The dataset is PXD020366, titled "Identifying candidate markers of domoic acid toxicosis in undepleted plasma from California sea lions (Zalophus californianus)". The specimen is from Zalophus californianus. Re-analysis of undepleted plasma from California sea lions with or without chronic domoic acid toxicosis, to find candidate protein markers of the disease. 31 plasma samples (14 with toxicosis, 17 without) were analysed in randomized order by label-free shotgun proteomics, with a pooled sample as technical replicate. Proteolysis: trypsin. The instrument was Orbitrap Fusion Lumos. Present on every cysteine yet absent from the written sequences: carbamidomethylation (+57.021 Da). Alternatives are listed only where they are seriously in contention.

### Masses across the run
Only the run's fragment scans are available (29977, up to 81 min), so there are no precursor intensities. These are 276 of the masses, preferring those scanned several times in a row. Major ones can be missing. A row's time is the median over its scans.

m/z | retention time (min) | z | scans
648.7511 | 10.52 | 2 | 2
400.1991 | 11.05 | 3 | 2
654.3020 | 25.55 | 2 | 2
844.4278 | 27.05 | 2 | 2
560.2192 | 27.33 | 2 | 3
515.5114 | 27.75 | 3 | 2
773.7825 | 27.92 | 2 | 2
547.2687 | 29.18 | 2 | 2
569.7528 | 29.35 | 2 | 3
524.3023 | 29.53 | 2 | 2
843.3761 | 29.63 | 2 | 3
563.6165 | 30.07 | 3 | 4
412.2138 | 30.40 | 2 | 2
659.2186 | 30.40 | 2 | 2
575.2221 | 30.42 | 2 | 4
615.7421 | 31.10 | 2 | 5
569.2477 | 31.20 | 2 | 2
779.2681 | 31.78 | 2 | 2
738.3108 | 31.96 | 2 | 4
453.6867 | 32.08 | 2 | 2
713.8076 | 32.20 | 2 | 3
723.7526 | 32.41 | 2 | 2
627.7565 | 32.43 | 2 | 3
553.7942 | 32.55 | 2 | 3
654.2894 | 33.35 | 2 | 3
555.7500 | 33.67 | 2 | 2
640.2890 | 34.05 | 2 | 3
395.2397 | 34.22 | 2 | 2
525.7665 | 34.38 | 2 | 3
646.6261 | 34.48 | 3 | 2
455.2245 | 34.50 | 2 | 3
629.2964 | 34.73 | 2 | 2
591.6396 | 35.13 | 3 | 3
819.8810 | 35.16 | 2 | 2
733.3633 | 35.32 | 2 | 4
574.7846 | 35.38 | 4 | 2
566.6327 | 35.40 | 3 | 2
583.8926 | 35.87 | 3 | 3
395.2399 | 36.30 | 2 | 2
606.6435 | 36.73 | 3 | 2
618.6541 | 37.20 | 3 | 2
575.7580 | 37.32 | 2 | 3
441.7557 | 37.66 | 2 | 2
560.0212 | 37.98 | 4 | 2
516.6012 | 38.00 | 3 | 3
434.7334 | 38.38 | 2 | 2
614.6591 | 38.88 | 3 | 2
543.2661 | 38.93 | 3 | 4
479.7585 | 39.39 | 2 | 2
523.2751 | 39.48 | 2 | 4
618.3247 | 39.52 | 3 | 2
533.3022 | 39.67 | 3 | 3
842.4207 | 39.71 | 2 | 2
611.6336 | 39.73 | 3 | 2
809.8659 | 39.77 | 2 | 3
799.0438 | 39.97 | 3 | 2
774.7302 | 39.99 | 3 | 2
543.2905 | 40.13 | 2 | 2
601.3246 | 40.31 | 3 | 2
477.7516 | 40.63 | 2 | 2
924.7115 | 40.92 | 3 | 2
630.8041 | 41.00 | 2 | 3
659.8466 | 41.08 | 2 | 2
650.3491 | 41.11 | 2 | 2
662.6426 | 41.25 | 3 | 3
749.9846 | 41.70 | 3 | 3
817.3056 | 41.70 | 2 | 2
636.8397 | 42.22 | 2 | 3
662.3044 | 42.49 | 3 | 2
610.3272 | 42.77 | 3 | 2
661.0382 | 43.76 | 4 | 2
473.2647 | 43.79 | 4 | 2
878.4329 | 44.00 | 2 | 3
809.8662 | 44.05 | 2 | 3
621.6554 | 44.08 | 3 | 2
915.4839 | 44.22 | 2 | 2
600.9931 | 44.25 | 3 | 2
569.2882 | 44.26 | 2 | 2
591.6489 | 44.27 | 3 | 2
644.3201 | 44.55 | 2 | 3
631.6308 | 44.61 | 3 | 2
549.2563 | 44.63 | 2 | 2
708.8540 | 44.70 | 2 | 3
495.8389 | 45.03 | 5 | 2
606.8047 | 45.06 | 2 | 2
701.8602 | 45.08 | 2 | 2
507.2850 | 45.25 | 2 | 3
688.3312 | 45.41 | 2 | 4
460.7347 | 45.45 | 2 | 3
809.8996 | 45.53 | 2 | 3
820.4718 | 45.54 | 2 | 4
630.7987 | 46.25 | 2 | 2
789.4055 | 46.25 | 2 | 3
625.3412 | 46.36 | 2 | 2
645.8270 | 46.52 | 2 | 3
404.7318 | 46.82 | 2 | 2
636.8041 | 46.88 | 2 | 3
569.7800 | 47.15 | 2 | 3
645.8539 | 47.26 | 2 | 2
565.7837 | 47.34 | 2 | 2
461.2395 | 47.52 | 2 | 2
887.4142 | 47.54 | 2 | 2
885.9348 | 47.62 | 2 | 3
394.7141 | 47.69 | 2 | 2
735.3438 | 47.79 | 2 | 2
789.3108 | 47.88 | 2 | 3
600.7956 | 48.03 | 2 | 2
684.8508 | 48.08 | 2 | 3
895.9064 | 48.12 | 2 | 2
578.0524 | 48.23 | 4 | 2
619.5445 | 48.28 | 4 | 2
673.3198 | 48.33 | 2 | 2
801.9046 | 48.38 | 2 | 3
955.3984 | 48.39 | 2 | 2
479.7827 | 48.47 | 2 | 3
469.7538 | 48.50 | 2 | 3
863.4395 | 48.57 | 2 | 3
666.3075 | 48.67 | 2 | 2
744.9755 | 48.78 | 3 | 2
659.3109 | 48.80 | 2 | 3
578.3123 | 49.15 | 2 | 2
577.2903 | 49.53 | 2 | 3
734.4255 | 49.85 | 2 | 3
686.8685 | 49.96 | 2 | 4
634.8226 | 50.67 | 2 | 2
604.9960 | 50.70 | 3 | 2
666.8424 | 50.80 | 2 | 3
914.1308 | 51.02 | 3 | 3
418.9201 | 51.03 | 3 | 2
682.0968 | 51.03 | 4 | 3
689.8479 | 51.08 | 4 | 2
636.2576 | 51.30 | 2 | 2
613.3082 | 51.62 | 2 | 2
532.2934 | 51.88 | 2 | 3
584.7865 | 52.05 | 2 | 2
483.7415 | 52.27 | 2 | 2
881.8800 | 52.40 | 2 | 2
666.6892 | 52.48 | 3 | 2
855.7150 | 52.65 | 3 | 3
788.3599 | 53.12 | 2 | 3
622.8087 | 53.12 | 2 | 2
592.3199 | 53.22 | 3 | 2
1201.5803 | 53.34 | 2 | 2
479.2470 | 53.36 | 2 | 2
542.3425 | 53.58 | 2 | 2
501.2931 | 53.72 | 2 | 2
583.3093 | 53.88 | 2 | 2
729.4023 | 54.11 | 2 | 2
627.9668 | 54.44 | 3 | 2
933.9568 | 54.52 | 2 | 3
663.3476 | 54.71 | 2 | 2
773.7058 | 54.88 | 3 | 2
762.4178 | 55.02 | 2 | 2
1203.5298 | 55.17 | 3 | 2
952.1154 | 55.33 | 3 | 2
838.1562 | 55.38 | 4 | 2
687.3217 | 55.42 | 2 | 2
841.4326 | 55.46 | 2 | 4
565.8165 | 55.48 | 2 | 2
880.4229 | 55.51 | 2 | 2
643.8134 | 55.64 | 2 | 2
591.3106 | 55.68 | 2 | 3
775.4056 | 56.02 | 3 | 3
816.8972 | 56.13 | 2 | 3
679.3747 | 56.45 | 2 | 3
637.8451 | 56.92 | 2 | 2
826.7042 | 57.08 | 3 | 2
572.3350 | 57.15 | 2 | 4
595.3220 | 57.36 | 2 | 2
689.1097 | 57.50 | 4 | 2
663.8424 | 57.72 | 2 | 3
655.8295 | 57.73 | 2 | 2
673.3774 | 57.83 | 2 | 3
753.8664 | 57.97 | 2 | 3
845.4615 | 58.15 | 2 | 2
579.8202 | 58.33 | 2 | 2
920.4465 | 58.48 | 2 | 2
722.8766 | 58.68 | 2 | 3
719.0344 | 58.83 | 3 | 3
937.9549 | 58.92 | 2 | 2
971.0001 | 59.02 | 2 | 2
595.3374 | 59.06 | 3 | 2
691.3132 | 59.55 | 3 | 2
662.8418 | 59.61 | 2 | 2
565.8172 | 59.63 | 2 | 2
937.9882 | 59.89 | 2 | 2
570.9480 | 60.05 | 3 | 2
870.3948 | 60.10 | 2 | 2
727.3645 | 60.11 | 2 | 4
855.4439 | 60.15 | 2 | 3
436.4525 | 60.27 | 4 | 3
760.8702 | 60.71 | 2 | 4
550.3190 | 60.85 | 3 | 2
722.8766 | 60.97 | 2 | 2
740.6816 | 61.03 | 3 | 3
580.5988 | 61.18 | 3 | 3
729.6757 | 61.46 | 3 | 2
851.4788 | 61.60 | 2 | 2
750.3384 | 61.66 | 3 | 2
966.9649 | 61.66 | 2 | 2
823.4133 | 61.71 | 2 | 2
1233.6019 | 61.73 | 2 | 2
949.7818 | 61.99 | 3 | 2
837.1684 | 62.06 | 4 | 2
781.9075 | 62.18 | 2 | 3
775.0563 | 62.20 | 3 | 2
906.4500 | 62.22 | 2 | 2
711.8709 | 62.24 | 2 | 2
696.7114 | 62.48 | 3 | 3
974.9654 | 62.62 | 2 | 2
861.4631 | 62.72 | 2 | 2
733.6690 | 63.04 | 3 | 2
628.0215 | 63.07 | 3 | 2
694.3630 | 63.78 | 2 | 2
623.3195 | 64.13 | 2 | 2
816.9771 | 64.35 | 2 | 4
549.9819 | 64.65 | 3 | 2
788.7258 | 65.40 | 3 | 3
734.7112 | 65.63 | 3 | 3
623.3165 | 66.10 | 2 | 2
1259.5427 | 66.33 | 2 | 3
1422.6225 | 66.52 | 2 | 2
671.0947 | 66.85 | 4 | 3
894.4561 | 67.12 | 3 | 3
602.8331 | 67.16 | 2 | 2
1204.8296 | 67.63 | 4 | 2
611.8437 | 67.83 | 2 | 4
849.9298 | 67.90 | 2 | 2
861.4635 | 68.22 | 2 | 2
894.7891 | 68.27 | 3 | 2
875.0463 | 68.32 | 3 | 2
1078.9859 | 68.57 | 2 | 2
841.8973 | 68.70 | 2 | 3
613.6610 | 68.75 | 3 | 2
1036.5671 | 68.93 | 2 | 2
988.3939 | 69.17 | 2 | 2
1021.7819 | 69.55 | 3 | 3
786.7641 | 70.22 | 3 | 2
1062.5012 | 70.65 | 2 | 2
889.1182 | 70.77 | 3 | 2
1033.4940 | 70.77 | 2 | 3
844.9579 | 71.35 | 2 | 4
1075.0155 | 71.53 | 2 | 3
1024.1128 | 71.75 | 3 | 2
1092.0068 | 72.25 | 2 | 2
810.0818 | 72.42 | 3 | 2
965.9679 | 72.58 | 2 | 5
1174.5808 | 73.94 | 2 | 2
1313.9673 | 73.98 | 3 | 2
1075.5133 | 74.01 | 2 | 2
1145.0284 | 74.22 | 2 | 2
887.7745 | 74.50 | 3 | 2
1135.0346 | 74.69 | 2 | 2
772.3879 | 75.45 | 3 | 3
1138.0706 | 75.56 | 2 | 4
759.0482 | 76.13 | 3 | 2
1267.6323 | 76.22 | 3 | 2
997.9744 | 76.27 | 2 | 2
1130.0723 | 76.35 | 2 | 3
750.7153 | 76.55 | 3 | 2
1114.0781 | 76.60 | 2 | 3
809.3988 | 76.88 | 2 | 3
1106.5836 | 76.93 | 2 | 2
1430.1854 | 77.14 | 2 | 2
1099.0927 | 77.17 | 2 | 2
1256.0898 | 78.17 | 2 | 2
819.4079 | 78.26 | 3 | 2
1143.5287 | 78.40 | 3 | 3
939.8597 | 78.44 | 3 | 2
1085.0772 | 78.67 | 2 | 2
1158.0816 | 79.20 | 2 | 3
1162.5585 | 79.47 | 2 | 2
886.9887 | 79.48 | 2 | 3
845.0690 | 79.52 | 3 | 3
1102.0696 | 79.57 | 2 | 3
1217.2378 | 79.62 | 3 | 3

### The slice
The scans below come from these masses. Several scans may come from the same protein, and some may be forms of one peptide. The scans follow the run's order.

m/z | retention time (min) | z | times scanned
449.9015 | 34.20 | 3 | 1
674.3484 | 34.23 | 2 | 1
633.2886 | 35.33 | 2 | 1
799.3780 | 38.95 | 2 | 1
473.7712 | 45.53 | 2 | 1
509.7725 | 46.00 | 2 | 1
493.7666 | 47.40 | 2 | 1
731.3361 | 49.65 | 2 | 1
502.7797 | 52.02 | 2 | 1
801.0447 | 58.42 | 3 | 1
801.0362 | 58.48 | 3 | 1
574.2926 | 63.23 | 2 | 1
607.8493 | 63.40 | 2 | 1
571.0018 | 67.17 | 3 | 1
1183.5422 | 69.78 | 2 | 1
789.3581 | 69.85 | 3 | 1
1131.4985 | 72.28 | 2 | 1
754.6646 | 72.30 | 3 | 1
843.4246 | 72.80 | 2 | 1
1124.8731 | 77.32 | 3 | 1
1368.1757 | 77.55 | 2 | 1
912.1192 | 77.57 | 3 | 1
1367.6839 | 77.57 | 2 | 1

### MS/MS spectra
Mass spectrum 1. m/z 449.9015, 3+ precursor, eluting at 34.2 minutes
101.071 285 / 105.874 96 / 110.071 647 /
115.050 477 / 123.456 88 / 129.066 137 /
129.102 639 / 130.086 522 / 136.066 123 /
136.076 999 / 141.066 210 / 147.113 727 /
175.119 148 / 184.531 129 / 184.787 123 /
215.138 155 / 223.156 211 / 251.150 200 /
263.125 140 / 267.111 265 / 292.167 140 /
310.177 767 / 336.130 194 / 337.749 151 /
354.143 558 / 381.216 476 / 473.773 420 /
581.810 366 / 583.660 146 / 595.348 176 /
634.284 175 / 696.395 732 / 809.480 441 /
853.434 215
Ion assignments: 101.071 = int(GA-CO), 110.071 = immonium H, 115.050 = b2, 129.066 = int(GA), 129.102 = y1-H2O, 130.086 = y1-NH3, 136.076 = immonium Y, 147.113 = y1, 215.138 = int(IT), 223.156 = int(HI-CO), 251.150 = int(HI), 267.111 = int(EH), 292.167 = y2-H2O, 310.177 = y2, 336.130 = int(SEH-H2O), 354.143 = int(SEH), 381.216 = y3, 473.773 = y8++, 581.810 = y10++, 595.348 = y5, 696.395 = y6, 809.480 = y7
Candidate peptides: {"GGASEHITTLAYK": 0.99}
Source protein: Complement component C8 beta chain (C8B, A0A6J2C621)

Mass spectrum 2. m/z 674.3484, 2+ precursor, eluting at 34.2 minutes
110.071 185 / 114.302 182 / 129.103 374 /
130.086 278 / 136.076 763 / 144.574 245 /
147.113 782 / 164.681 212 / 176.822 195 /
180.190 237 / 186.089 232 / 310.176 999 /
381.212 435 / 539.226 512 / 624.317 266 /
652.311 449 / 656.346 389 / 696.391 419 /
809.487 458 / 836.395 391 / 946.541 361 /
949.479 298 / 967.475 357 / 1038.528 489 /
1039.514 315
Same neutral mass as scan 1, at another charge and at about the same time. Shared peaks include that scan's y1, y2, y3, y6 and y7.
Ion assignments: 110.071 = immonium H, 129.103 = y1-H2O, 130.086 = y1-NH3, 136.076 = immonium Y, 147.113 = y1, 186.089 = b3, 310.176 = y2, 381.212 = y3, 539.226 = b6, 624.317 = a7, 652.311 = b7, 696.391 = y6, 809.487 = y7, 836.395 = b9-H2O, 946.541 = y8, 949.479 = b10-H2O, 967.475 = b10, 1038.528 = b11
Candidate peptides: {"GGASEHITTLAYK": 0.99}
Source protein: Complement component C8 beta chain (C8B, A0A6J2C621)

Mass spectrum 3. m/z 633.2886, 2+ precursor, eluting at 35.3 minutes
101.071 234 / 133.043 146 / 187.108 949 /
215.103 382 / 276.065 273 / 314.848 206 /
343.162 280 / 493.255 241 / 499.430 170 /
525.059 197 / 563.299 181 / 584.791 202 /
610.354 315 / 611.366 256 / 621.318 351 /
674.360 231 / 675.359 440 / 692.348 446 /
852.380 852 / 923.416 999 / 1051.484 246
Ion assignments: 101.071 = immonium Q, 133.043 = immonium C(cam), 187.108 = a2, 215.103 = b2, 343.162 = b3, 493.255 = y4, 621.318 = y5, 692.348 = y6, 852.380 = y7, 923.416 = y8, 1051.484 = y9
Candidate peptides: {"DVQACAQNGFR": 0.99}
Source protein: Complement component C8 beta chain (C8B, A0A6J2C621)

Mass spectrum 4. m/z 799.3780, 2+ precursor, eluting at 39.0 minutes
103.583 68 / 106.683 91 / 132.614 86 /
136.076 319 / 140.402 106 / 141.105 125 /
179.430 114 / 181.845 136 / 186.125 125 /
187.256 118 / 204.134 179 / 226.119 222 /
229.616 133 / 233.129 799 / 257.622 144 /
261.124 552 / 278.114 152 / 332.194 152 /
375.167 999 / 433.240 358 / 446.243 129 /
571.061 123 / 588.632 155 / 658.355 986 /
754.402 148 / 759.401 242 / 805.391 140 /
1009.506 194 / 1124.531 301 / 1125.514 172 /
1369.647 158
Ion assignments: 136.076 = immonium Y, 186.125 = y2-H2O, 204.134 = y2, 226.119 = int(PQ), 233.129 = a2, 261.124 = b2, 278.114 = int(YN), 332.194 = y3, 375.167 = b3, 433.240 = y4, 658.355 = y6, 759.401 = y7, 1009.506 = y9, 1124.531 = y10
Candidate peptides: {"PYNVDSYTPQTQGK": 0.99}
Source protein: Complement component C8 beta chain (C8B, A0A6J2C621)

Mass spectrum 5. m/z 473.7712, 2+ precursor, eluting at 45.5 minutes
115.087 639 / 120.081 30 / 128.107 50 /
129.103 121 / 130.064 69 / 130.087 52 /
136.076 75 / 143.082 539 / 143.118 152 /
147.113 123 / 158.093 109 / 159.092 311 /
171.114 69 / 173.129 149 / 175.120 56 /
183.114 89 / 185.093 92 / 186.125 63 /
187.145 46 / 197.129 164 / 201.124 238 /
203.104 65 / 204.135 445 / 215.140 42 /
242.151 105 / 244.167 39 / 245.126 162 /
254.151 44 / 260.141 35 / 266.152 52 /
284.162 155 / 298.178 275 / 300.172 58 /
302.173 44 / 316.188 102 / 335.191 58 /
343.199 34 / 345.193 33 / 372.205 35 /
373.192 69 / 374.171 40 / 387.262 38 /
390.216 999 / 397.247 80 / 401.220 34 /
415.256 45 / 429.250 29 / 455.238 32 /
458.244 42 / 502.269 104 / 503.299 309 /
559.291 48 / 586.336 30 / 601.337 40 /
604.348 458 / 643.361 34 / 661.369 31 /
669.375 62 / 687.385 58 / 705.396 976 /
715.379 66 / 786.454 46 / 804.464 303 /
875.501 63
Ion assignments: 115.087 = a2, 129.103 = y1-H2O, 130.087 = y1-NH3, 143.082 = b2, 143.118 = int(AV-CO), 147.113 = y1, 159.092 = immonium W, 171.114 = int(AV), 173.129 = int(VT-CO), 183.114 = int(VT-H2O), 185.093 = int(TT-H2O), 186.125 = y2-H2O, 187.145 = int(TL-CO), 197.129 = int(TL-H2O), 201.124 = int(VT), 203.104 = int(TT), 204.135 = y2, 215.140 = int(TL), 242.151 = b3, 284.162 = int(VTT-H2O), 298.178 = int(TTL-H2O), 300.172 = int(LW), 302.173 = int(VTT), 316.188 = int(TTL), 343.199 = b4, 372.205 = y3-H2O, 373.192 = y3-NH3, 390.216 = y3, 401.220 = int(TLW), 415.256 = int(VTTL), 429.250 = y8-H2O++, 458.244 = int(TLWG), 502.269 = int(TTLW), 503.299 = y4, 586.336 = y5-H2O, 604.348 = y5, 687.385 = y6-H2O, 705.396 = y6, 786.454 = y7-H2O, 804.464 = y7, 875.501 = y8
Candidate peptides: {"AAVTTLWGK": 0.99}
Source protein: Hemoglobin subunit beta (LOC113914336, A0A6J2BYC5) (or a close relative)

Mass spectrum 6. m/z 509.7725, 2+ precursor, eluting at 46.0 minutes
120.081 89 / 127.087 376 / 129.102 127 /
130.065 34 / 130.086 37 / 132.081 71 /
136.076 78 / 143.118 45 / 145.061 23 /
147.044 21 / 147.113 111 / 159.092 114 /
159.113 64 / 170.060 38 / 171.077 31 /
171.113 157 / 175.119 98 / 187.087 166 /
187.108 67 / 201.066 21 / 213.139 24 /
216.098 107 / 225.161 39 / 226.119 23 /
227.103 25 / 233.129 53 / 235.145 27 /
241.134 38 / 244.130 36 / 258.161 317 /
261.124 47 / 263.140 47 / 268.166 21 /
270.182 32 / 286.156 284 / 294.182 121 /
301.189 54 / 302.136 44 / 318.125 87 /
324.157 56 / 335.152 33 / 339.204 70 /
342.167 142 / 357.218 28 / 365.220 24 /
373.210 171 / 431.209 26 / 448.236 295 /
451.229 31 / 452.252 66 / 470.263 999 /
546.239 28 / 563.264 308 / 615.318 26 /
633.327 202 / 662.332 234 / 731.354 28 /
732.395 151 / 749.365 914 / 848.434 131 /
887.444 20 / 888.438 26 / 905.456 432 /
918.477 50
Ion assignments: 143.118 = a2, 171.113 = b2, 175.119 = y1, 226.119 = int(GVS-H2O), 244.130 = int(GVS), 270.182 = b3, 302.136 = int(SVD), 318.125 = y2-NH3, 335.152 = y2, 339.204 = b4-H2O, 357.218 = b4, 431.209 = y3-NH3, 448.236 = y3, 546.239 = y4-NH3, 563.264 = y4, 662.332 = y5, 731.354 = y6-H2O, 749.365 = y6, 848.434 = y7, 887.444 = y8-H2O, 905.456 = y8
Candidate peptides: {"LGVSVDICR": 0.99}
Source protein: Complement component C8 beta chain (C8B, A0A6J2C621)
Probable second peptide in the scan: VWVYPPEK, charge 2, m/z 509.27; its peaks: 147.113 = y1, 286.156 = b2, 373.210 = y3, 470.263 = y4, 633.327 = y5, 732.395 = y6, 918.477 = y7

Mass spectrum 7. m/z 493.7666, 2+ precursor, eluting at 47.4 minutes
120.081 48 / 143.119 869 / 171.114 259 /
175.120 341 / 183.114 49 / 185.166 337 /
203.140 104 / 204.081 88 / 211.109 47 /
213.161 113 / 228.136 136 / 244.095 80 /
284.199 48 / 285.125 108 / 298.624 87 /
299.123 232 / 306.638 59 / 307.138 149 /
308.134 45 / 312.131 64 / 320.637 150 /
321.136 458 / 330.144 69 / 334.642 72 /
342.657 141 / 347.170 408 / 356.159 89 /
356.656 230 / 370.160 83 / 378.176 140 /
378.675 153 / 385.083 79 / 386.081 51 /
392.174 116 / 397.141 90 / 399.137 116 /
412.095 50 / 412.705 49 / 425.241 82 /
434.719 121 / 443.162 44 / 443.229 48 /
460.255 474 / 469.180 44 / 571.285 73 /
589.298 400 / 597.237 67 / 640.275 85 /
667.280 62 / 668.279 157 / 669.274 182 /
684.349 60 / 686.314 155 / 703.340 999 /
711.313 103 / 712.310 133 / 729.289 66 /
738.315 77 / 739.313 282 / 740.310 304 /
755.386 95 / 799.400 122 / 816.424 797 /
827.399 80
Ion assignments: 143.119 = a2, 171.114 = b2, 175.120 = y1, 228.136 = int(LN), 244.095 = int(NE), 284.199 = b3, 330.144 = y3-NH3, 347.170 = y3, 443.229 = y4-NH3, 460.255 = y4, 571.285 = y5-H2O, 589.298 = y5, 686.314 = y6-NH3, 703.340 = y6, 799.400 = y7-NH3, 816.424 = y7
Candidate peptides: {"GILNEIGDR": 0.99}
Source protein: Complement component C8 beta chain (C8B, A0A6J2C621)

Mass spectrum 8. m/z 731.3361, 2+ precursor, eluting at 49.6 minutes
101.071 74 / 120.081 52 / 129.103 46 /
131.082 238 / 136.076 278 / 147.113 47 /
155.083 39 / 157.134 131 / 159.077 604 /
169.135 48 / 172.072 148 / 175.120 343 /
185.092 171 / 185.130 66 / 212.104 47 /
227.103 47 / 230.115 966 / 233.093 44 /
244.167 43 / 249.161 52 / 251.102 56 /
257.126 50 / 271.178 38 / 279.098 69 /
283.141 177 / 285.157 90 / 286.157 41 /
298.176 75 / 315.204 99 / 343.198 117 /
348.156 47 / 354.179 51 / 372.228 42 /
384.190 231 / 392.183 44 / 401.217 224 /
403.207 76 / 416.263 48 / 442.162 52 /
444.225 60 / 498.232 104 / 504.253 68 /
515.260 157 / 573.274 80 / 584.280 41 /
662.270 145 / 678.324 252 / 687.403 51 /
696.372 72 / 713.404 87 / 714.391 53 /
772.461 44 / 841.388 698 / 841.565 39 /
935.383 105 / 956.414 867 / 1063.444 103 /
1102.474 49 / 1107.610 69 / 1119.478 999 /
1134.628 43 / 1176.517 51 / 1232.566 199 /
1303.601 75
Ion assignments: 131.082 = a2, 136.076 = immonium Y, 157.134 = int(AL-CO), 159.077 = b2, 175.120 = y1, 185.130 = int(AL), 212.104 = b3-H2O, 227.103 = int(PE), 230.115 = b3, 251.102 = int(YD-CO), 279.098 = int(YD), 315.204 = a4, 343.198 = b4, 384.190 = y3-NH3, 392.183 = int(LYD), 401.217 = y3, 442.162 = int(YDY), 498.232 = y4-NH3, 515.260 = y4, 678.324 = y5, 841.388 = y6, 956.414 = y7, 1119.478 = y8, 1232.566 = y9, 1303.601 = y10
Candidate peptides: {"SAALYDYYNPER": 0.99}
Source protein: Complement C4-B-like (LOC113927201, A0A6J2DQU4)

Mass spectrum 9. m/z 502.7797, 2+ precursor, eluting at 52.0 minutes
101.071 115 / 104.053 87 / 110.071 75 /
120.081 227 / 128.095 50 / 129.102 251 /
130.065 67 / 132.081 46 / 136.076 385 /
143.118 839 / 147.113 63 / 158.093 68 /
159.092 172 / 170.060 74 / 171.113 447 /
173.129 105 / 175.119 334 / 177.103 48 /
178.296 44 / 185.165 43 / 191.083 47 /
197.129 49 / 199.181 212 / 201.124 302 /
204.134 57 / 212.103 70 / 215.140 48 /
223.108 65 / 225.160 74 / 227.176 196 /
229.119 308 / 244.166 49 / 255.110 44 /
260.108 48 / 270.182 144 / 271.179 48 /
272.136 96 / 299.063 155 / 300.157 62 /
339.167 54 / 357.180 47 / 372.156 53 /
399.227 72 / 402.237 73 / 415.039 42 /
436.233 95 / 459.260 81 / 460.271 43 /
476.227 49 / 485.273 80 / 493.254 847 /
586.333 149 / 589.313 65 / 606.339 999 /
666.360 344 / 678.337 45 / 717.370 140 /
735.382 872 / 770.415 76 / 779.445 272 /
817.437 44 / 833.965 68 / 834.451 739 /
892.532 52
Ion assignments: 120.081 = immonium F, 143.118 = a2, 158.093 = y1-NH3, 171.113 = b2, 175.119 = y1, 201.124 = int(VE-CO), 229.119 = int(VE), 270.182 = b3, 272.136 = y2-NH3, 300.157 = int(ELG), 399.227 = b4, 436.233 = y3, 476.227 = y4-NH3, 493.254 = y4, 589.313 = y5-NH3, 606.339 = y5, 717.370 = y6-H2O, 735.382 = y6, 834.451 = y7
Candidate peptides: {"GIVELGFNR": 0.99}
Source protein: Complement component C8 beta chain (C8B, A0A6J2C621)

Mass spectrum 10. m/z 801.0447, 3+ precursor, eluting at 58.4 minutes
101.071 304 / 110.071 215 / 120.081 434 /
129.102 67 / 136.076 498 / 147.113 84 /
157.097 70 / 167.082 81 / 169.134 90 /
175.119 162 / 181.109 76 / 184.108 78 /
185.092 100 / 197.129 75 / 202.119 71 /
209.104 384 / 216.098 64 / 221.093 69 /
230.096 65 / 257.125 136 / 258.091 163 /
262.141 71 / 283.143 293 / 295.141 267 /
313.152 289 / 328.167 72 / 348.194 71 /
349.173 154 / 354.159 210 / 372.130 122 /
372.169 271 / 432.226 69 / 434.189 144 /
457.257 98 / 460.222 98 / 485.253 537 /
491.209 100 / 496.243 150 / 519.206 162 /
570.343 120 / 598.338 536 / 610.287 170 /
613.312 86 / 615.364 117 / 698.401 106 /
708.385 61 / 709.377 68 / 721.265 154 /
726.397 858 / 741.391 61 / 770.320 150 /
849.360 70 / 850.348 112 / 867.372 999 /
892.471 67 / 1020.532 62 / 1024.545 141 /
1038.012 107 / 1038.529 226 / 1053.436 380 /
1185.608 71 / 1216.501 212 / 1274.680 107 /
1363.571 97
Ion assignments: 101.071 = immonium Q, 110.071 = immonium H, 120.081 = immonium F, 129.102 = y1-H2O, 136.076 = immonium Y, 147.113 = y1, 157.097 = int(PS-CO), 167.082 = int(PS-H2O), 181.109 = a2, 185.092 = int(PS), 209.104 = b2, 216.098 = int(SQ), 221.093 = int(YG), 230.096 = int(PC-CO), 258.091 = int(PC), 262.141 = y2, 295.141 = int(QPS-H2O), 313.152 = int(QPS), 348.194 = int(AYL), 349.173 = y3, 354.159 = b3-H2O, 372.169 = b3, 434.189 = y7++, 457.257 = a4, 460.222 = int(PSQF), 485.253 = b4, 496.243 = y4, 519.206 = int(PCNF), 570.343 = a5, 598.338 = b5, 610.287 = y5, 698.401 = a6, 708.385 = b6-H2O, 709.377 = b6-NH3, 721.265 = int(PCNFSD), 726.397 = b6, 770.320 = y6, 849.360 = y7-H2O, 850.348 = y7-NH3, 867.372 = y7, 892.471 = b8-H2O, 1020.532 = b9-H2O, 1053.436 = y9, 1185.608 = b10, 1216.501 = y10, 1363.571 = y11
Candidate peptides: {"HAYLLQPSQFYGEPCNFSDK": 0.90}
Source protein: Complement component C8 beta chain (C8B, A0A6J2C621)

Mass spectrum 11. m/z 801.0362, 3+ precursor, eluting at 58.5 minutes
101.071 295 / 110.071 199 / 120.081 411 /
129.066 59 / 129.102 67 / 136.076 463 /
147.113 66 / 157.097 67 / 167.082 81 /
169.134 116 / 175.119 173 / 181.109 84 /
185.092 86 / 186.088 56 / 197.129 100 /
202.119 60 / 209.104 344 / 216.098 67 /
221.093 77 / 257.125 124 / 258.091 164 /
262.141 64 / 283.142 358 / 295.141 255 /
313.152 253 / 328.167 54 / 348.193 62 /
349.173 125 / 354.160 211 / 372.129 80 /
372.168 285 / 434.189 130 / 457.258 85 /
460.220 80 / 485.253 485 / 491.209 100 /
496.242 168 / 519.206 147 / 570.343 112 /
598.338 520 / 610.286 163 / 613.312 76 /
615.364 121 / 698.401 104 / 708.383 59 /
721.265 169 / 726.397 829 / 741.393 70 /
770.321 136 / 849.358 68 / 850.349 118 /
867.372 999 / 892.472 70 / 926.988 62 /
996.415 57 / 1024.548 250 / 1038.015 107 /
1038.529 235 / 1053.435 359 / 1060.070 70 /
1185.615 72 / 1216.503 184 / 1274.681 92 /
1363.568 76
Same precursor as scan 10 and at about the same time. Recurring here: scan 10's y4, y5, y6, y7, y7++, y9, y10 and y11.
Ion assignments: 101.071 = immonium Q, 110.071 = immonium H, 120.081 = immonium F, 129.102 = y1-H2O, 136.076 = immonium Y, 147.113 = y1, 157.097 = int(PS-CO), 167.082 = int(PS-H2O), 181.109 = a2, 185.092 = int(PS), 209.104 = b2, 216.098 = int(SQ), 221.093 = int(YG), 258.091 = int(PC), 262.141 = y2, 295.141 = int(QPS-H2O), 313.152 = int(QPS), 348.193 = int(AYL), 349.173 = y3, 354.160 = b3-H2O, 372.168 = b3, 434.189 = y7++, 457.258 = a4, 460.220 = int(PSQF), 485.253 = b4, 496.242 = y4, 519.206 = int(PCNF), 570.343 = a5, 598.338 = b5, 610.286 = y5, 698.401 = a6, 708.383 = b6-H2O, 721.265 = int(PCNFSD), 726.397 = b6, 770.321 = y6, 849.358 = y7-H2O, 850.349 = y7-NH3, 867.372 = y7, 892.472 = b8-H2O, 996.415 = y8, 1053.435 = y9, 1185.615 = b10, 1216.503 = y10, 1363.568 = y11
Candidate peptides: {"HAYLLQPSQFYGEPCNFSDK": 0.99}
Source protein: Complement component C8 beta chain (C8B, A0A6J2C621)

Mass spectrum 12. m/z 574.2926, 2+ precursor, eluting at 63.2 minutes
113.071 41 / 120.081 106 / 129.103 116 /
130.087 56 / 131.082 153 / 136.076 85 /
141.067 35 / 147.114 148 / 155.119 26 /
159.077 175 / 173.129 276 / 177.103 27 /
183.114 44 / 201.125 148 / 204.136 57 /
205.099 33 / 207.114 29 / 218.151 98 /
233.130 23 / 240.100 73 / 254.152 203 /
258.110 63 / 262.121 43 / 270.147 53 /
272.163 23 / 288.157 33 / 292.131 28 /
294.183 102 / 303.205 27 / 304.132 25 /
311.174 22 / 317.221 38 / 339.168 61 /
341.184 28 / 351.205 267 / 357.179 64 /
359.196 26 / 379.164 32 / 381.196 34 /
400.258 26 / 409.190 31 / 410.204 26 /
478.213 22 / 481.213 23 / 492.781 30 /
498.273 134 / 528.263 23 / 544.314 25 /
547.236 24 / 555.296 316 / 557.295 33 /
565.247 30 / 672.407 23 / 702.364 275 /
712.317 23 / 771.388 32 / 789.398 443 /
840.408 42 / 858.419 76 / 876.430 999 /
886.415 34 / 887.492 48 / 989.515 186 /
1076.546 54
Ion assignments: 120.081 = immonium F, 129.103 = y1-H2O, 130.087 = y1-NH3, 131.082 = a2, 141.067 = b2-H2O, 147.114 = y1, 159.077 = b2, 173.129 = int(SL-CO), 177.103 = int(FG-CO), 183.114 = int(SL-H2O), 201.125 = int(SL), 205.099 = int(FG), 254.152 = b3-H2O, 262.121 = int(GFG), 270.147 = int(SLS-H2O), 272.163 = b3, 288.157 = int(SLS), 292.131 = int(SFG), 294.183 = y2, 341.184 = b4-H2O, 351.205 = y3, 359.196 = b4, 379.164 = int(SSFG), 409.190 = int(FGFG), 498.273 = y4, 555.296 = y5, 702.364 = y6, 771.388 = y7-H2O, 789.398 = y7, 858.419 = y8-H2O, 876.430 = y8, 989.515 = y9, 1076.546 = y10
Candidate peptides: {"ASLSSFGFGFK": 0.99}
Source protein: Complement component C8 beta chain (C8B, A0A6J2C621)

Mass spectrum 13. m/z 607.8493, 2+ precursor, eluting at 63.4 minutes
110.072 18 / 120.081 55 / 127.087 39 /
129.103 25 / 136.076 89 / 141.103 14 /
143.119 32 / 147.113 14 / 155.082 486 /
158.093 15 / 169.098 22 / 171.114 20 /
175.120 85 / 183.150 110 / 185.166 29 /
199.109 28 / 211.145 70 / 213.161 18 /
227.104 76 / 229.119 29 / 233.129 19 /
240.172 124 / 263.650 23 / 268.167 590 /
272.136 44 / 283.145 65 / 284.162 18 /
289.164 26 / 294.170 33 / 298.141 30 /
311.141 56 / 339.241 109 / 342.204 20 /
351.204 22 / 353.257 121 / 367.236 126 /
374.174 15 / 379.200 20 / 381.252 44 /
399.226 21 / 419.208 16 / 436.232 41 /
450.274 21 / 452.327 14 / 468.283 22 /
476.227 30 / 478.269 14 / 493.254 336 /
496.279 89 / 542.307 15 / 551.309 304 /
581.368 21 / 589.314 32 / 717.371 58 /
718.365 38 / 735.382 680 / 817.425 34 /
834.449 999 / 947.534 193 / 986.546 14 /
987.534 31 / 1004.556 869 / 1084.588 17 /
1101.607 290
Compared with scan 9, this peptide measures about 210.14 Da heavier. The peaks in common include scan 9's y1, y3, y4, y6 and y7. Shifted by that mass: that scan's b2 to 381.252 (b4 here).
Ion assignments: 120.081 = immonium F, 127.087 = int(PG-CO), 143.119 = int(GI-CO), 155.082 = int(PG), 158.093 = y1-NH3, 171.114 = int(GI), 175.120 = y1, 183.150 = a2, 185.166 = int(IV-CO), 211.145 = b2, 213.161 = int(IV), 229.119 = int(VE), 240.172 = a3, 268.167 = b3, 272.136 = y2-NH3, 289.164 = y2, 342.204 = int(IVE), 353.257 = a4, 367.236 = int(PGIV), 381.252 = b4, 399.226 = int(GIVE), 419.208 = y3-NH3, 436.232 = y3, 476.227 = y4-NH3, 493.254 = y4, 496.279 = int(PGIVE), 542.307 = y10-H2O++, 551.309 = y10++, 589.314 = y5-NH3, 717.371 = y6-H2O, 735.382 = y6, 817.425 = y7-NH3, 834.449 = y7, 947.534 = y8, 986.546 = y9-H2O, 987.534 = y9-NH3, 1004.556 = y9, 1084.588 = y10-NH3, 1101.607 = y10
Candidate peptides: {"IPGIVELGFNR": 0.99}
Source protein: Complement component C8 beta chain (C8B, A0A6J2C621)

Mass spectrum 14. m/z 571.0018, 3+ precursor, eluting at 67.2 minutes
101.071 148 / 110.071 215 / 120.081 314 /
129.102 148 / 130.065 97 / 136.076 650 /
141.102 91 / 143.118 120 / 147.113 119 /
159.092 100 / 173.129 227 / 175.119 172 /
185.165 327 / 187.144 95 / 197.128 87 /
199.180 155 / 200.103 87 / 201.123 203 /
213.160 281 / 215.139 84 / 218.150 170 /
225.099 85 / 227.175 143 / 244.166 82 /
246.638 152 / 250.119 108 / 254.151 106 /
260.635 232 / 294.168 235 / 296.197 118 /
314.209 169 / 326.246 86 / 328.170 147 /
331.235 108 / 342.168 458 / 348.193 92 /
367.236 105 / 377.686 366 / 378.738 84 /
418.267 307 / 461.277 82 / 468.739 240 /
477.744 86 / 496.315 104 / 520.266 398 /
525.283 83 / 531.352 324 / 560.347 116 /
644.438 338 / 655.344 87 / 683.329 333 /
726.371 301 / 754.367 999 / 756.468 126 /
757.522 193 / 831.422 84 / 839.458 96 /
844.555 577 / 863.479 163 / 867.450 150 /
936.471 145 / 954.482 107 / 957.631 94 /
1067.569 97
Ion assignments: 110.071 = immonium H, 129.102 = y1-H2O, 136.076 = immonium Y, 147.113 = y1, 199.180 = int(LL-CO), 201.123 = y2-NH3, 218.150 = y2, 227.175 = int(LL), 260.635 = b4++, 294.168 = b2, 314.209 = y3-NH3, 331.235 = y3, 342.168 = b5++, 348.193 = int(YAI), 377.686 = b6++, 418.267 = y4, 468.739 = b8-H2O++, 477.744 = b8++, 520.266 = b4, 525.283 = b9-H2O++, 531.352 = y5, 644.438 = y6, 683.329 = b5, 726.371 = a6, 754.367 = b6, 757.522 = y7, 839.458 = a7, 844.555 = y8, 867.450 = b7, 936.471 = b8-H2O, 954.482 = b8, 957.631 = y9, 1067.569 = b9
Candidate peptides: {"RHPEYAISLLLSLAK": 0.75}

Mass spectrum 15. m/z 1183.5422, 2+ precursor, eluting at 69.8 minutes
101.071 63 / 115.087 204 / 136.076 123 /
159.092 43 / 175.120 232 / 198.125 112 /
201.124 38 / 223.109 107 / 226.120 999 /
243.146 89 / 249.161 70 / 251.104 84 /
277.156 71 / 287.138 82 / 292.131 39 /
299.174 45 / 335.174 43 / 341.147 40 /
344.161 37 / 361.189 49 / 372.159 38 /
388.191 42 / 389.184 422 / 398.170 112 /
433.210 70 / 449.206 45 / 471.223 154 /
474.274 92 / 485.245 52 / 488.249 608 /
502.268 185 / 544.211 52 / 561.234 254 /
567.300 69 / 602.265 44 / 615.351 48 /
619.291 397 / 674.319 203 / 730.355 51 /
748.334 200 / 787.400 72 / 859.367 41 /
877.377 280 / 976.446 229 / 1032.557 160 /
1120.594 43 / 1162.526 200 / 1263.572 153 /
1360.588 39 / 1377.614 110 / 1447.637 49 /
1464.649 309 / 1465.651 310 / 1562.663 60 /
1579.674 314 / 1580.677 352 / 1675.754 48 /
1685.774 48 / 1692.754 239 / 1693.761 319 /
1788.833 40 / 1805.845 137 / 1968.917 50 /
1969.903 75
Ion assignments: 101.071 = immonium Q, 136.076 = immonium Y, 159.092 = immonium W, 175.120 = y1, 198.125 = int(PQ-CO), 226.120 = int(PQ), 249.161 = int(YL-CO), 277.156 = int(YL), 287.138 = y2-NH3, 292.131 = int(QY), 341.147 = int(DPQ), 389.184 = int(PQY), 398.170 = b4, 471.223 = y4-NH3, 488.249 = y4, 502.268 = int(PQYL), 544.211 = b5-NH3, 561.234 = b5, 602.265 = y5-NH3, 615.351 = int(PQYLL), 619.291 = y5, 674.319 = b6, 748.334 = y6, 787.400 = b7, 859.367 = y7-H2O, 877.377 = y7, 976.446 = y8, 1162.526 = y9, 1263.572 = y10, 1360.588 = y11-NH3, 1377.614 = y11, 1464.649 = y12, 1465.651 = y12 M+1, 1562.663 = y13-NH3, 1579.674 = y13, 1580.677 = y13 M+1, 1692.754 = y14, 1693.761 = y14 M+1, 1788.833 = y15-NH3, 1805.845 = y15, 1968.917 = y16
Candidate peptides: {"GDPQYLLDSNTWVEEMPSER": 0.90}
Source protein: Complement C4-B-like (LOC113927201, A0A6J2DQU4)

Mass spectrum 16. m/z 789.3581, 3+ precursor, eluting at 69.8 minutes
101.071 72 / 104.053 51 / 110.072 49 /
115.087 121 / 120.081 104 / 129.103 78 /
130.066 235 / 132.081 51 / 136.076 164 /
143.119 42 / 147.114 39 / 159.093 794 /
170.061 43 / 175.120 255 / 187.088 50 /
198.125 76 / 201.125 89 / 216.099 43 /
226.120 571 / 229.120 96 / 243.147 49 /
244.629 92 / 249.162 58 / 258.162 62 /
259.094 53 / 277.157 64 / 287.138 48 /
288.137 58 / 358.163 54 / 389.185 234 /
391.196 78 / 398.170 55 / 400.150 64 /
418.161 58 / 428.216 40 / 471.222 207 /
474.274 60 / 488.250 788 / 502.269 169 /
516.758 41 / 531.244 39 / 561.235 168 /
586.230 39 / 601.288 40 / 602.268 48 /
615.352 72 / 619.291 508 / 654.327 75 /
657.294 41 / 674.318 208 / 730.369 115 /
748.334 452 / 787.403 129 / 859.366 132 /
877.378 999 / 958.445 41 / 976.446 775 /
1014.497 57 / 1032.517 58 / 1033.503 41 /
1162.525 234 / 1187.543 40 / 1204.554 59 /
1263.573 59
Same neutral mass as scan 15, at another charge and at about the same time. Shared peaks include that scan's y1, y4, y5, y6, y7, y8, y9 and y10.
Ion assignments: 101.071 = immonium Q, 104.053 = immonium M, 136.076 = immonium Y, 159.093 = immonium W, 175.120 = y1, 198.125 = int(PQ-CO), 201.125 = int(LD-CO), 216.099 = int(NT), 226.120 = int(PQ), 229.120 = int(LD), 244.629 = y4++, 249.162 = int(YL-CO), 259.094 = int(EE), 277.157 = int(YL), 287.138 = y2-NH3, 288.137 = int(TW), 358.163 = int(VEE), 389.185 = int(PQY), 391.196 = y3, 398.170 = b4, 418.161 = int(DSNT), 471.222 = y4-NH3, 488.250 = y4, 502.269 = int(PQYL), 561.235 = b5, 602.268 = y5-NH3, 615.352 = int(PQYLL), 619.291 = y5, 657.294 = b6-NH3, 674.318 = b6, 748.334 = y6, 787.403 = b7, 859.366 = y7-H2O, 877.378 = y7, 976.446 = y8, 1162.525 = y9, 1204.554 = b11, 1263.573 = y10
Candidate peptides: {"GDPQYLLDSNTWVEEMPSER": 0.99}
Source protein: Complement C4-B-like (LOC113927201, A0A6J2DQU4)

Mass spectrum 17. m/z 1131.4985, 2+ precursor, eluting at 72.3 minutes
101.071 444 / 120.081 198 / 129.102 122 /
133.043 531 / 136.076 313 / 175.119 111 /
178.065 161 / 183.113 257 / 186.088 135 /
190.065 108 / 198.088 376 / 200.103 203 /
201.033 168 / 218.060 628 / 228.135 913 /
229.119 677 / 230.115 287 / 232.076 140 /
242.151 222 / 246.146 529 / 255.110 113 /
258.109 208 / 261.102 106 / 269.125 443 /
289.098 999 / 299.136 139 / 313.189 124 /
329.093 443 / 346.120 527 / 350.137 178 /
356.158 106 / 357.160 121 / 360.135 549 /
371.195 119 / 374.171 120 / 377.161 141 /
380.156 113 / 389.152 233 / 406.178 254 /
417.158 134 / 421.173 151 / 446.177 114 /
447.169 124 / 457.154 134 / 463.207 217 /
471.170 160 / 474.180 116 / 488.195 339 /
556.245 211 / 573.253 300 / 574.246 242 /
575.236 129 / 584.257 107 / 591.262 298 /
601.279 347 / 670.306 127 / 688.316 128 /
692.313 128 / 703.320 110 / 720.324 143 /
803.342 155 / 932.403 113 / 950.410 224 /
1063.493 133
Ion assignments: 101.071 = a2, 120.081 = immonium F, 133.043 = immonium C(cam), 136.076 = immonium Y, 186.088 = int(QG), 190.065 = int(GC-CO), 200.103 = int(AQ), 218.060 = int(GC), 228.135 = y2-H2O, 229.119 = y2-NH3, 230.115 = int(TQ), 232.076 = int(CA), 242.151 = int(QL), 246.146 = y2, 258.109 = int(QE), 261.102 = a3, 289.098 = b3, 313.189 = int(AQL), 346.120 = int(QGC), 350.137 = int(SDF), 360.135 = b4, 371.195 = int(LQE), 374.171 = int(STQG), 389.152 = y3-NH3, 406.178 = y3, 417.158 = int(GCAQ), 421.173 = int(QEY), 446.177 = y4-NH3, 447.169 = int(TQGC), 471.170 = b5-NH3, 474.180 = int(QGCQ), 488.195 = b5, 584.257 = b6-NH3, 591.262 = y5, 601.279 = b6, 670.306 = b7-H2O, 688.316 = b7, 692.313 = y6, 803.342 = b8, 932.403 = b9-H2O, 950.410 = b9, 1063.493 = b10
Candidate peptides: {"AGCAQLSDFLQEYSTQGCQV": 0.99}
Source protein: Complement C4-B-like (LOC113927201, A0A6J2DQU4)

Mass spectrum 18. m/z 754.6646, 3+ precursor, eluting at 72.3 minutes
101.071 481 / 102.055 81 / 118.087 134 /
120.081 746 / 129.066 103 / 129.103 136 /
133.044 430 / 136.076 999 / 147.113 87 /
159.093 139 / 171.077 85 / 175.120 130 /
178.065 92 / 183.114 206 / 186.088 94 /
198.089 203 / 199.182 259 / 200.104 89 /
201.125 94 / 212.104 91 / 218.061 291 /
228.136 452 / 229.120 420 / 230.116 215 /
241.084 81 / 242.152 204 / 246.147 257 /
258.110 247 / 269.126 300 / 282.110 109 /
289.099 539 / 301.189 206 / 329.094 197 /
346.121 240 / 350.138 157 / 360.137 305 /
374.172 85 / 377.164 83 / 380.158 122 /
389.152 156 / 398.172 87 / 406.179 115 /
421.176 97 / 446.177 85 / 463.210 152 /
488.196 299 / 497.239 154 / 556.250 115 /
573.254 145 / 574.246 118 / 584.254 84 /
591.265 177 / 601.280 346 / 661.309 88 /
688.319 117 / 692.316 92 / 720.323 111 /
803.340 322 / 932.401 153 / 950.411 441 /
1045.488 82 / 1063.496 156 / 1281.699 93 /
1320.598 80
The same neutral mass as scan 17, at another charge and at about the same time. Shared peaks include that scan's b6, b7, b8, b9, b10, y2, y3 and y5.
Ion assignments: 101.071 = a2, 102.055 = immonium E, 118.087 = y1, 120.081 = immonium F, 129.066 = b2, 133.044 = immonium C(cam), 136.076 = immonium Y, 183.114 = int(LS-H2O), 186.088 = int(QG), 200.104 = int(AQ), 201.125 = int(LS), 212.104 = int(TQ-H2O), 218.061 = int(GC), 228.136 = y2-H2O, 229.120 = y2-NH3, 230.116 = int(TQ), 242.152 = int(QL), 246.147 = y2, 258.110 = int(QE), 289.099 = b3, 346.121 = int(QGC), 350.138 = int(SDF), 360.137 = b4, 374.172 = int(STQG), 389.152 = y3-NH3, 406.179 = y3, 421.176 = int(QEY), 446.177 = y4-NH3, 488.196 = b5, 584.254 = b6-NH3, 591.265 = y5, 601.280 = b6, 688.319 = b7, 803.340 = b8, 932.401 = b9-H2O, 950.411 = b9, 1045.488 = b10-H2O, 1063.496 = b10, 1320.598 = b12
Candidate peptides: {"AGCAQLSDFLQEYSTQGCQV": 0.99}
Source protein: Complement C4-B-like (LOC113927201, A0A6J2DQU4)

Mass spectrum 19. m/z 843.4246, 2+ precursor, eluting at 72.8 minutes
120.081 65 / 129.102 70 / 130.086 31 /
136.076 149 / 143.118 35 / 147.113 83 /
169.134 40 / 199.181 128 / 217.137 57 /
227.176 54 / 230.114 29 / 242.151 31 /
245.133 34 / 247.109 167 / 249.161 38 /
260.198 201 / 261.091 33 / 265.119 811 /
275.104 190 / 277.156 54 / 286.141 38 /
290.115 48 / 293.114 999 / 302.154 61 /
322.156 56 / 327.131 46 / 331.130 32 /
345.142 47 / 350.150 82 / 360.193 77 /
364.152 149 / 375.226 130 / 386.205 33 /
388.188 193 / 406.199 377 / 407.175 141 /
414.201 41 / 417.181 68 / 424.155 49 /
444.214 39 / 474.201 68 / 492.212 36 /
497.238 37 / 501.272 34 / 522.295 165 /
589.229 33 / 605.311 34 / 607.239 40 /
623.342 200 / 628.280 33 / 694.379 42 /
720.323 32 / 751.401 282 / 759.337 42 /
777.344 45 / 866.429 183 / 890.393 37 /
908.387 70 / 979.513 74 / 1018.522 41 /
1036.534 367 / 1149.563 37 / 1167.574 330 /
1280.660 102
Ion assignments: 120.081 = immonium F, 129.102 = y1-H2O, 130.086 = y1-NH3, 136.076 = immonium Y, 147.113 = y1, 199.181 = int(LI-CO), 217.137 = int(IM-CO), 227.176 = int(LI), 230.114 = int(GAT), 245.133 = int(IM), 249.161 = int(YL-CO), 260.198 = y2, 265.119 = a2, 275.104 = b2-H2O, 277.156 = int(YL), 286.141 = int(GLD), 293.114 = b2, 302.154 = int(IMG), 345.142 = int(DGAT), 364.152 = int(TFD), 375.226 = y3, 388.188 = b3-H2O, 406.199 = b3, 417.181 = int(MGLD), 501.272 = b4-H2O, 522.295 = y4, 623.342 = y5, 694.379 = y6, 751.401 = y7, 866.429 = y8, 979.513 = y9, 1018.522 = y10-H2O, 1036.534 = y10, 1149.563 = y11-H2O, 1167.574 = y11, 1280.660 = y12
Candidate peptides: {"EYLIMGLDGATFDLK": 0.99}
Source protein: Complement C4-B-like (LOC113927201, A0A6J2DQU4)

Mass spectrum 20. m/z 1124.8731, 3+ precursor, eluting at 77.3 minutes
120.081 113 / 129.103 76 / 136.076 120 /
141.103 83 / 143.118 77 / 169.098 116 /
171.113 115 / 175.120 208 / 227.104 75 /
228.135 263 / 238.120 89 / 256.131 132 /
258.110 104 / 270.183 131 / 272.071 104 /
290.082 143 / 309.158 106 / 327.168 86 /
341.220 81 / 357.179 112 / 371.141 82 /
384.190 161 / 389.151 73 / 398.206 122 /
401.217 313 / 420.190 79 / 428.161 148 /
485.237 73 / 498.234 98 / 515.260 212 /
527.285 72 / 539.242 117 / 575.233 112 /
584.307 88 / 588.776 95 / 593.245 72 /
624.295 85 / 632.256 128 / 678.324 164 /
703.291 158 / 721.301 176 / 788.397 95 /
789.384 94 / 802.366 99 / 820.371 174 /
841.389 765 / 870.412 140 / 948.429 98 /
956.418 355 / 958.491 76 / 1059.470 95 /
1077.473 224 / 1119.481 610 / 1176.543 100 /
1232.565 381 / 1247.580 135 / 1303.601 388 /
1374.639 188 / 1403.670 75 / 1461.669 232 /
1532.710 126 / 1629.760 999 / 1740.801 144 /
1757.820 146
Relative to scan 8, the neutral mass is about 1910.94 Da heavier. Shared peaks include scan 8's y3, y4, y5, y6, y7, y8, y9 and y10.
Ion assignments: 120.081 = immonium F, 136.076 = immonium Y, 141.103 = int(PA-CO), 143.118 = int(AV-CO), 169.098 = int(PA), 171.113 = int(AV), 175.120 = y1, 227.104 = int(PE), 228.135 = int(VQ), 238.120 = int(PAS-H2O), 256.131 = int(PAS), 258.110 = int(QE), 270.183 = int(VAV), 272.071 = b2-H2O, 290.082 = b2, 327.168 = int(PASA), 341.220 = int(LVQ), 357.179 = int(VQE), 371.141 = b3-H2O, 384.190 = y3-NH3, 389.151 = b3, 398.206 = int(PASAA), 401.217 = y3, 428.161 = b4-H2O, 498.234 = y4-NH3, 515.260 = y4, 575.233 = b5-H2O, 593.245 = b5, 632.256 = b6-H2O, 678.324 = y5, 703.291 = b7-H2O, 721.301 = b7, 802.366 = b8-H2O, 820.371 = b8, 841.389 = y6, 870.412 = y15-H2O++, 948.429 = b9, 956.418 = y7, 1059.470 = b10-H2O, 1077.473 = b10, 1119.481 = y8, 1176.543 = b11, 1232.565 = y9, 1247.580 = b12, 1303.601 = y10, 1374.639 = y11, 1403.670 = b14, 1461.669 = y12, 1532.710 = y13, 1629.760 = y14, 1740.801 = y15-NH3, 1757.820 = y15
Candidate peptides: {"ECVGFGAVQEVAVGLVQPASAALYDYYNPER": 0.99}
Source protein: Complement C4-B-like (LOC113927201, A0A6J2DQU4)

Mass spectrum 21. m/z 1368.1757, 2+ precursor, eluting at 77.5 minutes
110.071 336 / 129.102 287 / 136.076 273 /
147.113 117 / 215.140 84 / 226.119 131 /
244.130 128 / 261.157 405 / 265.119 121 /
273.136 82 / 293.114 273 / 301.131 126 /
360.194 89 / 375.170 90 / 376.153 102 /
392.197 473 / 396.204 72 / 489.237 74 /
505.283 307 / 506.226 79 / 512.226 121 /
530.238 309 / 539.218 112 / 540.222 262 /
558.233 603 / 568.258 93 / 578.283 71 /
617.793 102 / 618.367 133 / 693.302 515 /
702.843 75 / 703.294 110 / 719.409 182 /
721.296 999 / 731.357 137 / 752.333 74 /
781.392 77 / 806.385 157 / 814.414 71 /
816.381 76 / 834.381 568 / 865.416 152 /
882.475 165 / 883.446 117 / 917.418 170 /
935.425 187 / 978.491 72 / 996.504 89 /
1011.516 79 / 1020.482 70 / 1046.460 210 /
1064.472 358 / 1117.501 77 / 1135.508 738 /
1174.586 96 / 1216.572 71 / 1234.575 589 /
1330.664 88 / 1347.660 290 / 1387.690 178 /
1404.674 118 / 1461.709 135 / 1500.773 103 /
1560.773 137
Ion assignments: 110.071 = immonium H, 129.102 = y1-H2O, 136.076 = immonium Y, 147.113 = y1, 215.140 = int(IT), 244.130 = y2-NH3, 261.157 = y2, 265.119 = int(YT), 273.136 = int(HY-CO), 293.114 = int(YE), 301.131 = int(HY), 375.170 = y3-NH3, 392.197 = y3, 505.283 = y4, 530.238 = a5, 540.222 = b5-H2O, 558.233 = b5, 618.367 = y5, 693.302 = a6, 702.843 = b13++, 719.409 = y6, 721.296 = b6, 731.357 = b14++, 806.385 = a7, 834.381 = b7, 882.475 = y7, 917.418 = b8-H2O, 935.425 = b8, 1011.516 = y8, 1046.460 = b9-H2O, 1064.472 = b9, 1117.501 = b10-H2O, 1135.508 = b10, 1174.586 = y9, 1216.572 = b11-H2O, 1234.575 = b11, 1330.664 = y11, 1347.660 = b12, 1387.690 = y12, 1404.674 = b13, 1461.709 = b14, 1500.773 = y13, 1560.773 = b15
Candidate peptides: {"DFGTHYITEAVLGGVYEYTLIMNK via the M+1 peak": 0.99}
Source protein: Complement component C8 beta chain (C8B, A0A6J2C621)

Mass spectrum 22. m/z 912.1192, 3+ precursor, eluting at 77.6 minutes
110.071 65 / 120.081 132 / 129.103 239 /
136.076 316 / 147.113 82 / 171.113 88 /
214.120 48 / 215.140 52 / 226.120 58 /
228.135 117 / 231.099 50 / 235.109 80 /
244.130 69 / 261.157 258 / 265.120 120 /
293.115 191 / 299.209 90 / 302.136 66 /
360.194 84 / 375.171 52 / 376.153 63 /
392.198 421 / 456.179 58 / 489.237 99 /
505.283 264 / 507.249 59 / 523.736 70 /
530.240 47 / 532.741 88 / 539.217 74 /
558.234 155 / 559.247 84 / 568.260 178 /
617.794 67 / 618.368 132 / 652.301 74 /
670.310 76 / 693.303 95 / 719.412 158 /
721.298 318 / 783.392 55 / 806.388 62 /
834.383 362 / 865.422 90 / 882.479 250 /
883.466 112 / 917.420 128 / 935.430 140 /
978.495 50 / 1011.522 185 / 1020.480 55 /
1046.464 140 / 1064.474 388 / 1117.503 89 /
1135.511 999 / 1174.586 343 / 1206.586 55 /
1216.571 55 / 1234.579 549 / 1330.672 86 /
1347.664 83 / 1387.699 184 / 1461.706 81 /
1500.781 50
Ion assignments: 110.071 = immonium H, 120.081 = immonium F, 129.103 = y1-H2O, 136.076 = immonium Y, 147.113 = y1, 171.113 = int(AV), 214.120 = int(GGV), 215.140 = int(IT), 228.135 = int(LGG), 231.099 = int(TE), 235.109 = a2, 244.130 = y2-NH3, 261.157 = y2, 265.120 = int(YT), 293.115 = int(YE), 302.136 = int(TEA), 375.171 = y3-NH3, 392.198 = y3, 456.179 = int(YEY), 505.283 = y4, 507.249 = int(YITE), 523.736 = b9-H2O++, 530.240 = a5, 532.741 = b9++, 558.234 = b5, 568.260 = b10++, 617.794 = b11++, 618.368 = y5, 693.303 = a6, 719.412 = y6, 721.298 = b6, 806.388 = a7, 834.383 = b7, 882.479 = y7, 917.420 = b8-H2O, 935.430 = b8, 1011.522 = y8, 1046.464 = b9-H2O, 1064.474 = b9, 1117.503 = b10-H2O, 1135.511 = b10, 1174.586 = y9, 1206.586 = a11, 1216.571 = b11-H2O, 1234.579 = b11, 1330.672 = y11, 1347.664 = b12, 1387.699 = y12, 1461.706 = b14, 1500.781 = y13
Candidate peptides: {"DFGTHYITEAVLGGVYEYTLIMNK": 0.99}
Source protein: Complement component C8 beta chain (C8B, A0A6J2C621)

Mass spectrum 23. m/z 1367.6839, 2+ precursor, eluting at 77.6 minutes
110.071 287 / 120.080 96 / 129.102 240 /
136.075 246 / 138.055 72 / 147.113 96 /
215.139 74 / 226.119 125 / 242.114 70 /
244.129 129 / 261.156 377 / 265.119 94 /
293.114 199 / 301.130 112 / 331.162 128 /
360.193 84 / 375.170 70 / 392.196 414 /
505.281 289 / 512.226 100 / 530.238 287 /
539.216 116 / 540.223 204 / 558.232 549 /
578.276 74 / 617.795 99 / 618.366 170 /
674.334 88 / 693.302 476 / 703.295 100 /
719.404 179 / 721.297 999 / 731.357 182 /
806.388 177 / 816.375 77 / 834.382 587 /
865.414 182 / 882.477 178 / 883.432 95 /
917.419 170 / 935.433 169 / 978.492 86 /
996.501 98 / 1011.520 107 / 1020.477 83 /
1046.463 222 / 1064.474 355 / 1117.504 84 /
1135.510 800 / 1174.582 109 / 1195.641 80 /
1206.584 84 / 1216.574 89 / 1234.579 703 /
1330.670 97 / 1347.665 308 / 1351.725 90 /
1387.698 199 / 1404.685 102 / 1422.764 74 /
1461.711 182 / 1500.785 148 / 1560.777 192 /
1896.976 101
Same neutral mass as scan 22, at another charge and at about the same time. The peaks in common include scan 22's y4, y5, y7, y8, y9, y11, y12 and y13.
Ion assignments: 110.071 = immonium H, 120.080 = immonium F, 129.102 = y1-H2O, 136.075 = immonium Y, 147.113 = y1, 215.139 = int(IT), 244.129 = y2-NH3, 261.156 = y2, 265.119 = int(YT), 293.114 = int(YE), 301.130 = int(HY), 375.170 = y3-NH3, 392.196 = y3, 505.281 = y4, 530.238 = a5, 540.223 = b5-H2O, 558.232 = b5, 618.366 = y5, 674.334 = b12++, 693.302 = a6, 721.297 = b6, 731.357 = b14++, 806.388 = a7, 816.375 = b7-H2O, 834.382 = b7, 882.477 = y7, 917.419 = b8-H2O, 935.433 = b8, 1011.520 = y8, 1046.463 = b9-H2O, 1064.474 = b9, 1117.504 = b10-H2O, 1135.510 = b10, 1174.582 = y9, 1206.584 = a11, 1216.574 = b11-H2O, 1234.579 = b11, 1330.670 = y11, 1347.665 = b12, 1387.698 = y12, 1404.685 = b13, 1461.711 = b14, 1500.785 = y13, 1560.777 = b15
Candidate peptides: {"DFGTHYITEAVLGGVYEYTLIMNK": 0.90}
Source protein: Complement component C8 beta chain (C8B, A0A6J2C621)

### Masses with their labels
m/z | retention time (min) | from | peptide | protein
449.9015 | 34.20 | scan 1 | GGASEHITTLAYK | C8B
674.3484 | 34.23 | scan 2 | GGASEHITTLAYK | C8B
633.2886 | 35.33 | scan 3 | DVQACAQNGFR | C8B
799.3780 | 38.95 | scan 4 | PYNVDSYTPQTQGK | C8B
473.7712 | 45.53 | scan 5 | AAVTTLWGK | Hemoglobin subunit beta (A0A6J2BYC5) (or a close relative)
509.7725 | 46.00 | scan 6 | LGVSVDICR | C8B
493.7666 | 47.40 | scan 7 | GILNEIGDR | C8B
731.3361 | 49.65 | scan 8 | SAALYDYYNPER | Complement C4-B-like (A0A6J2DQU4)
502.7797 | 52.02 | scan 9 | GIVELGFNR | C8B
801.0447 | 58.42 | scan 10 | HAYLLQPSQFYGEPCNFSDK | C8B
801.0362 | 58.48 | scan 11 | HAYLLQPSQFYGEPCNFSDK | C8B
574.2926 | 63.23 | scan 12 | ASLSSFGFGFK | C8B
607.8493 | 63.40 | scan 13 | IPGIVELGFNR | C8B
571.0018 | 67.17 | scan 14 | RHPEYAISLLLSLAK (uncertain) | -
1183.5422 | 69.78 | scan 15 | GDPQYLLDSNTWVEEMPSER | Complement C4-B-like (A0A6J2DQU4)
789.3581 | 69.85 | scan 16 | GDPQYLLDSNTWVEEMPSER | Complement C4-B-like (A0A6J2DQU4)
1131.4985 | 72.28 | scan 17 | AGCAQLSDFLQEYSTQGCQV | Complement C4-B-like (A0A6J2DQU4)
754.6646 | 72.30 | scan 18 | AGCAQLSDFLQEYSTQGCQV | Complement C4-B-like (A0A6J2DQU4)
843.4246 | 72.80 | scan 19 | EYLIMGLDGATFDLK | Complement C4-B-like (A0A6J2DQU4)
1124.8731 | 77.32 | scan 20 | ECVGFGAVQEVAVGLVQPASAALYDYYNPER | Complement C4-B-like (A0A6J2DQU4)
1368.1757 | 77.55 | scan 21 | DFGTHYITEAVLGGVYEYTLIMNK via the M+1 peak | C8B
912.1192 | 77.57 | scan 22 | DFGTHYITEAVLGGVYEYTLIMNK | C8B
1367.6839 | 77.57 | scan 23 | DFGTHYITEAVLGGVYEYTLIMNK | C8B

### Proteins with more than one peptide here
- Scans 1, 2, 3, 4, 6, 7, 9, 10, 11, 12, 13, 21, 22 and 23: 10 peptides of Complement component C8 beta chain (C8B, A0A6J2C621). These scans cover residues 86-105, 213-226, 249-270, 339-362, 374-384, 396-413 and 429-441 of its 590 residues.
- Scans 8, 15, 16, 17, 18, 19 and 20: 5 peptides of Complement C4-B-like (LOC113927201, A0A6J2DQU4). These scans cover residues 1532-1562, 1680-1714 and 1723-1742 of its 1742 residues.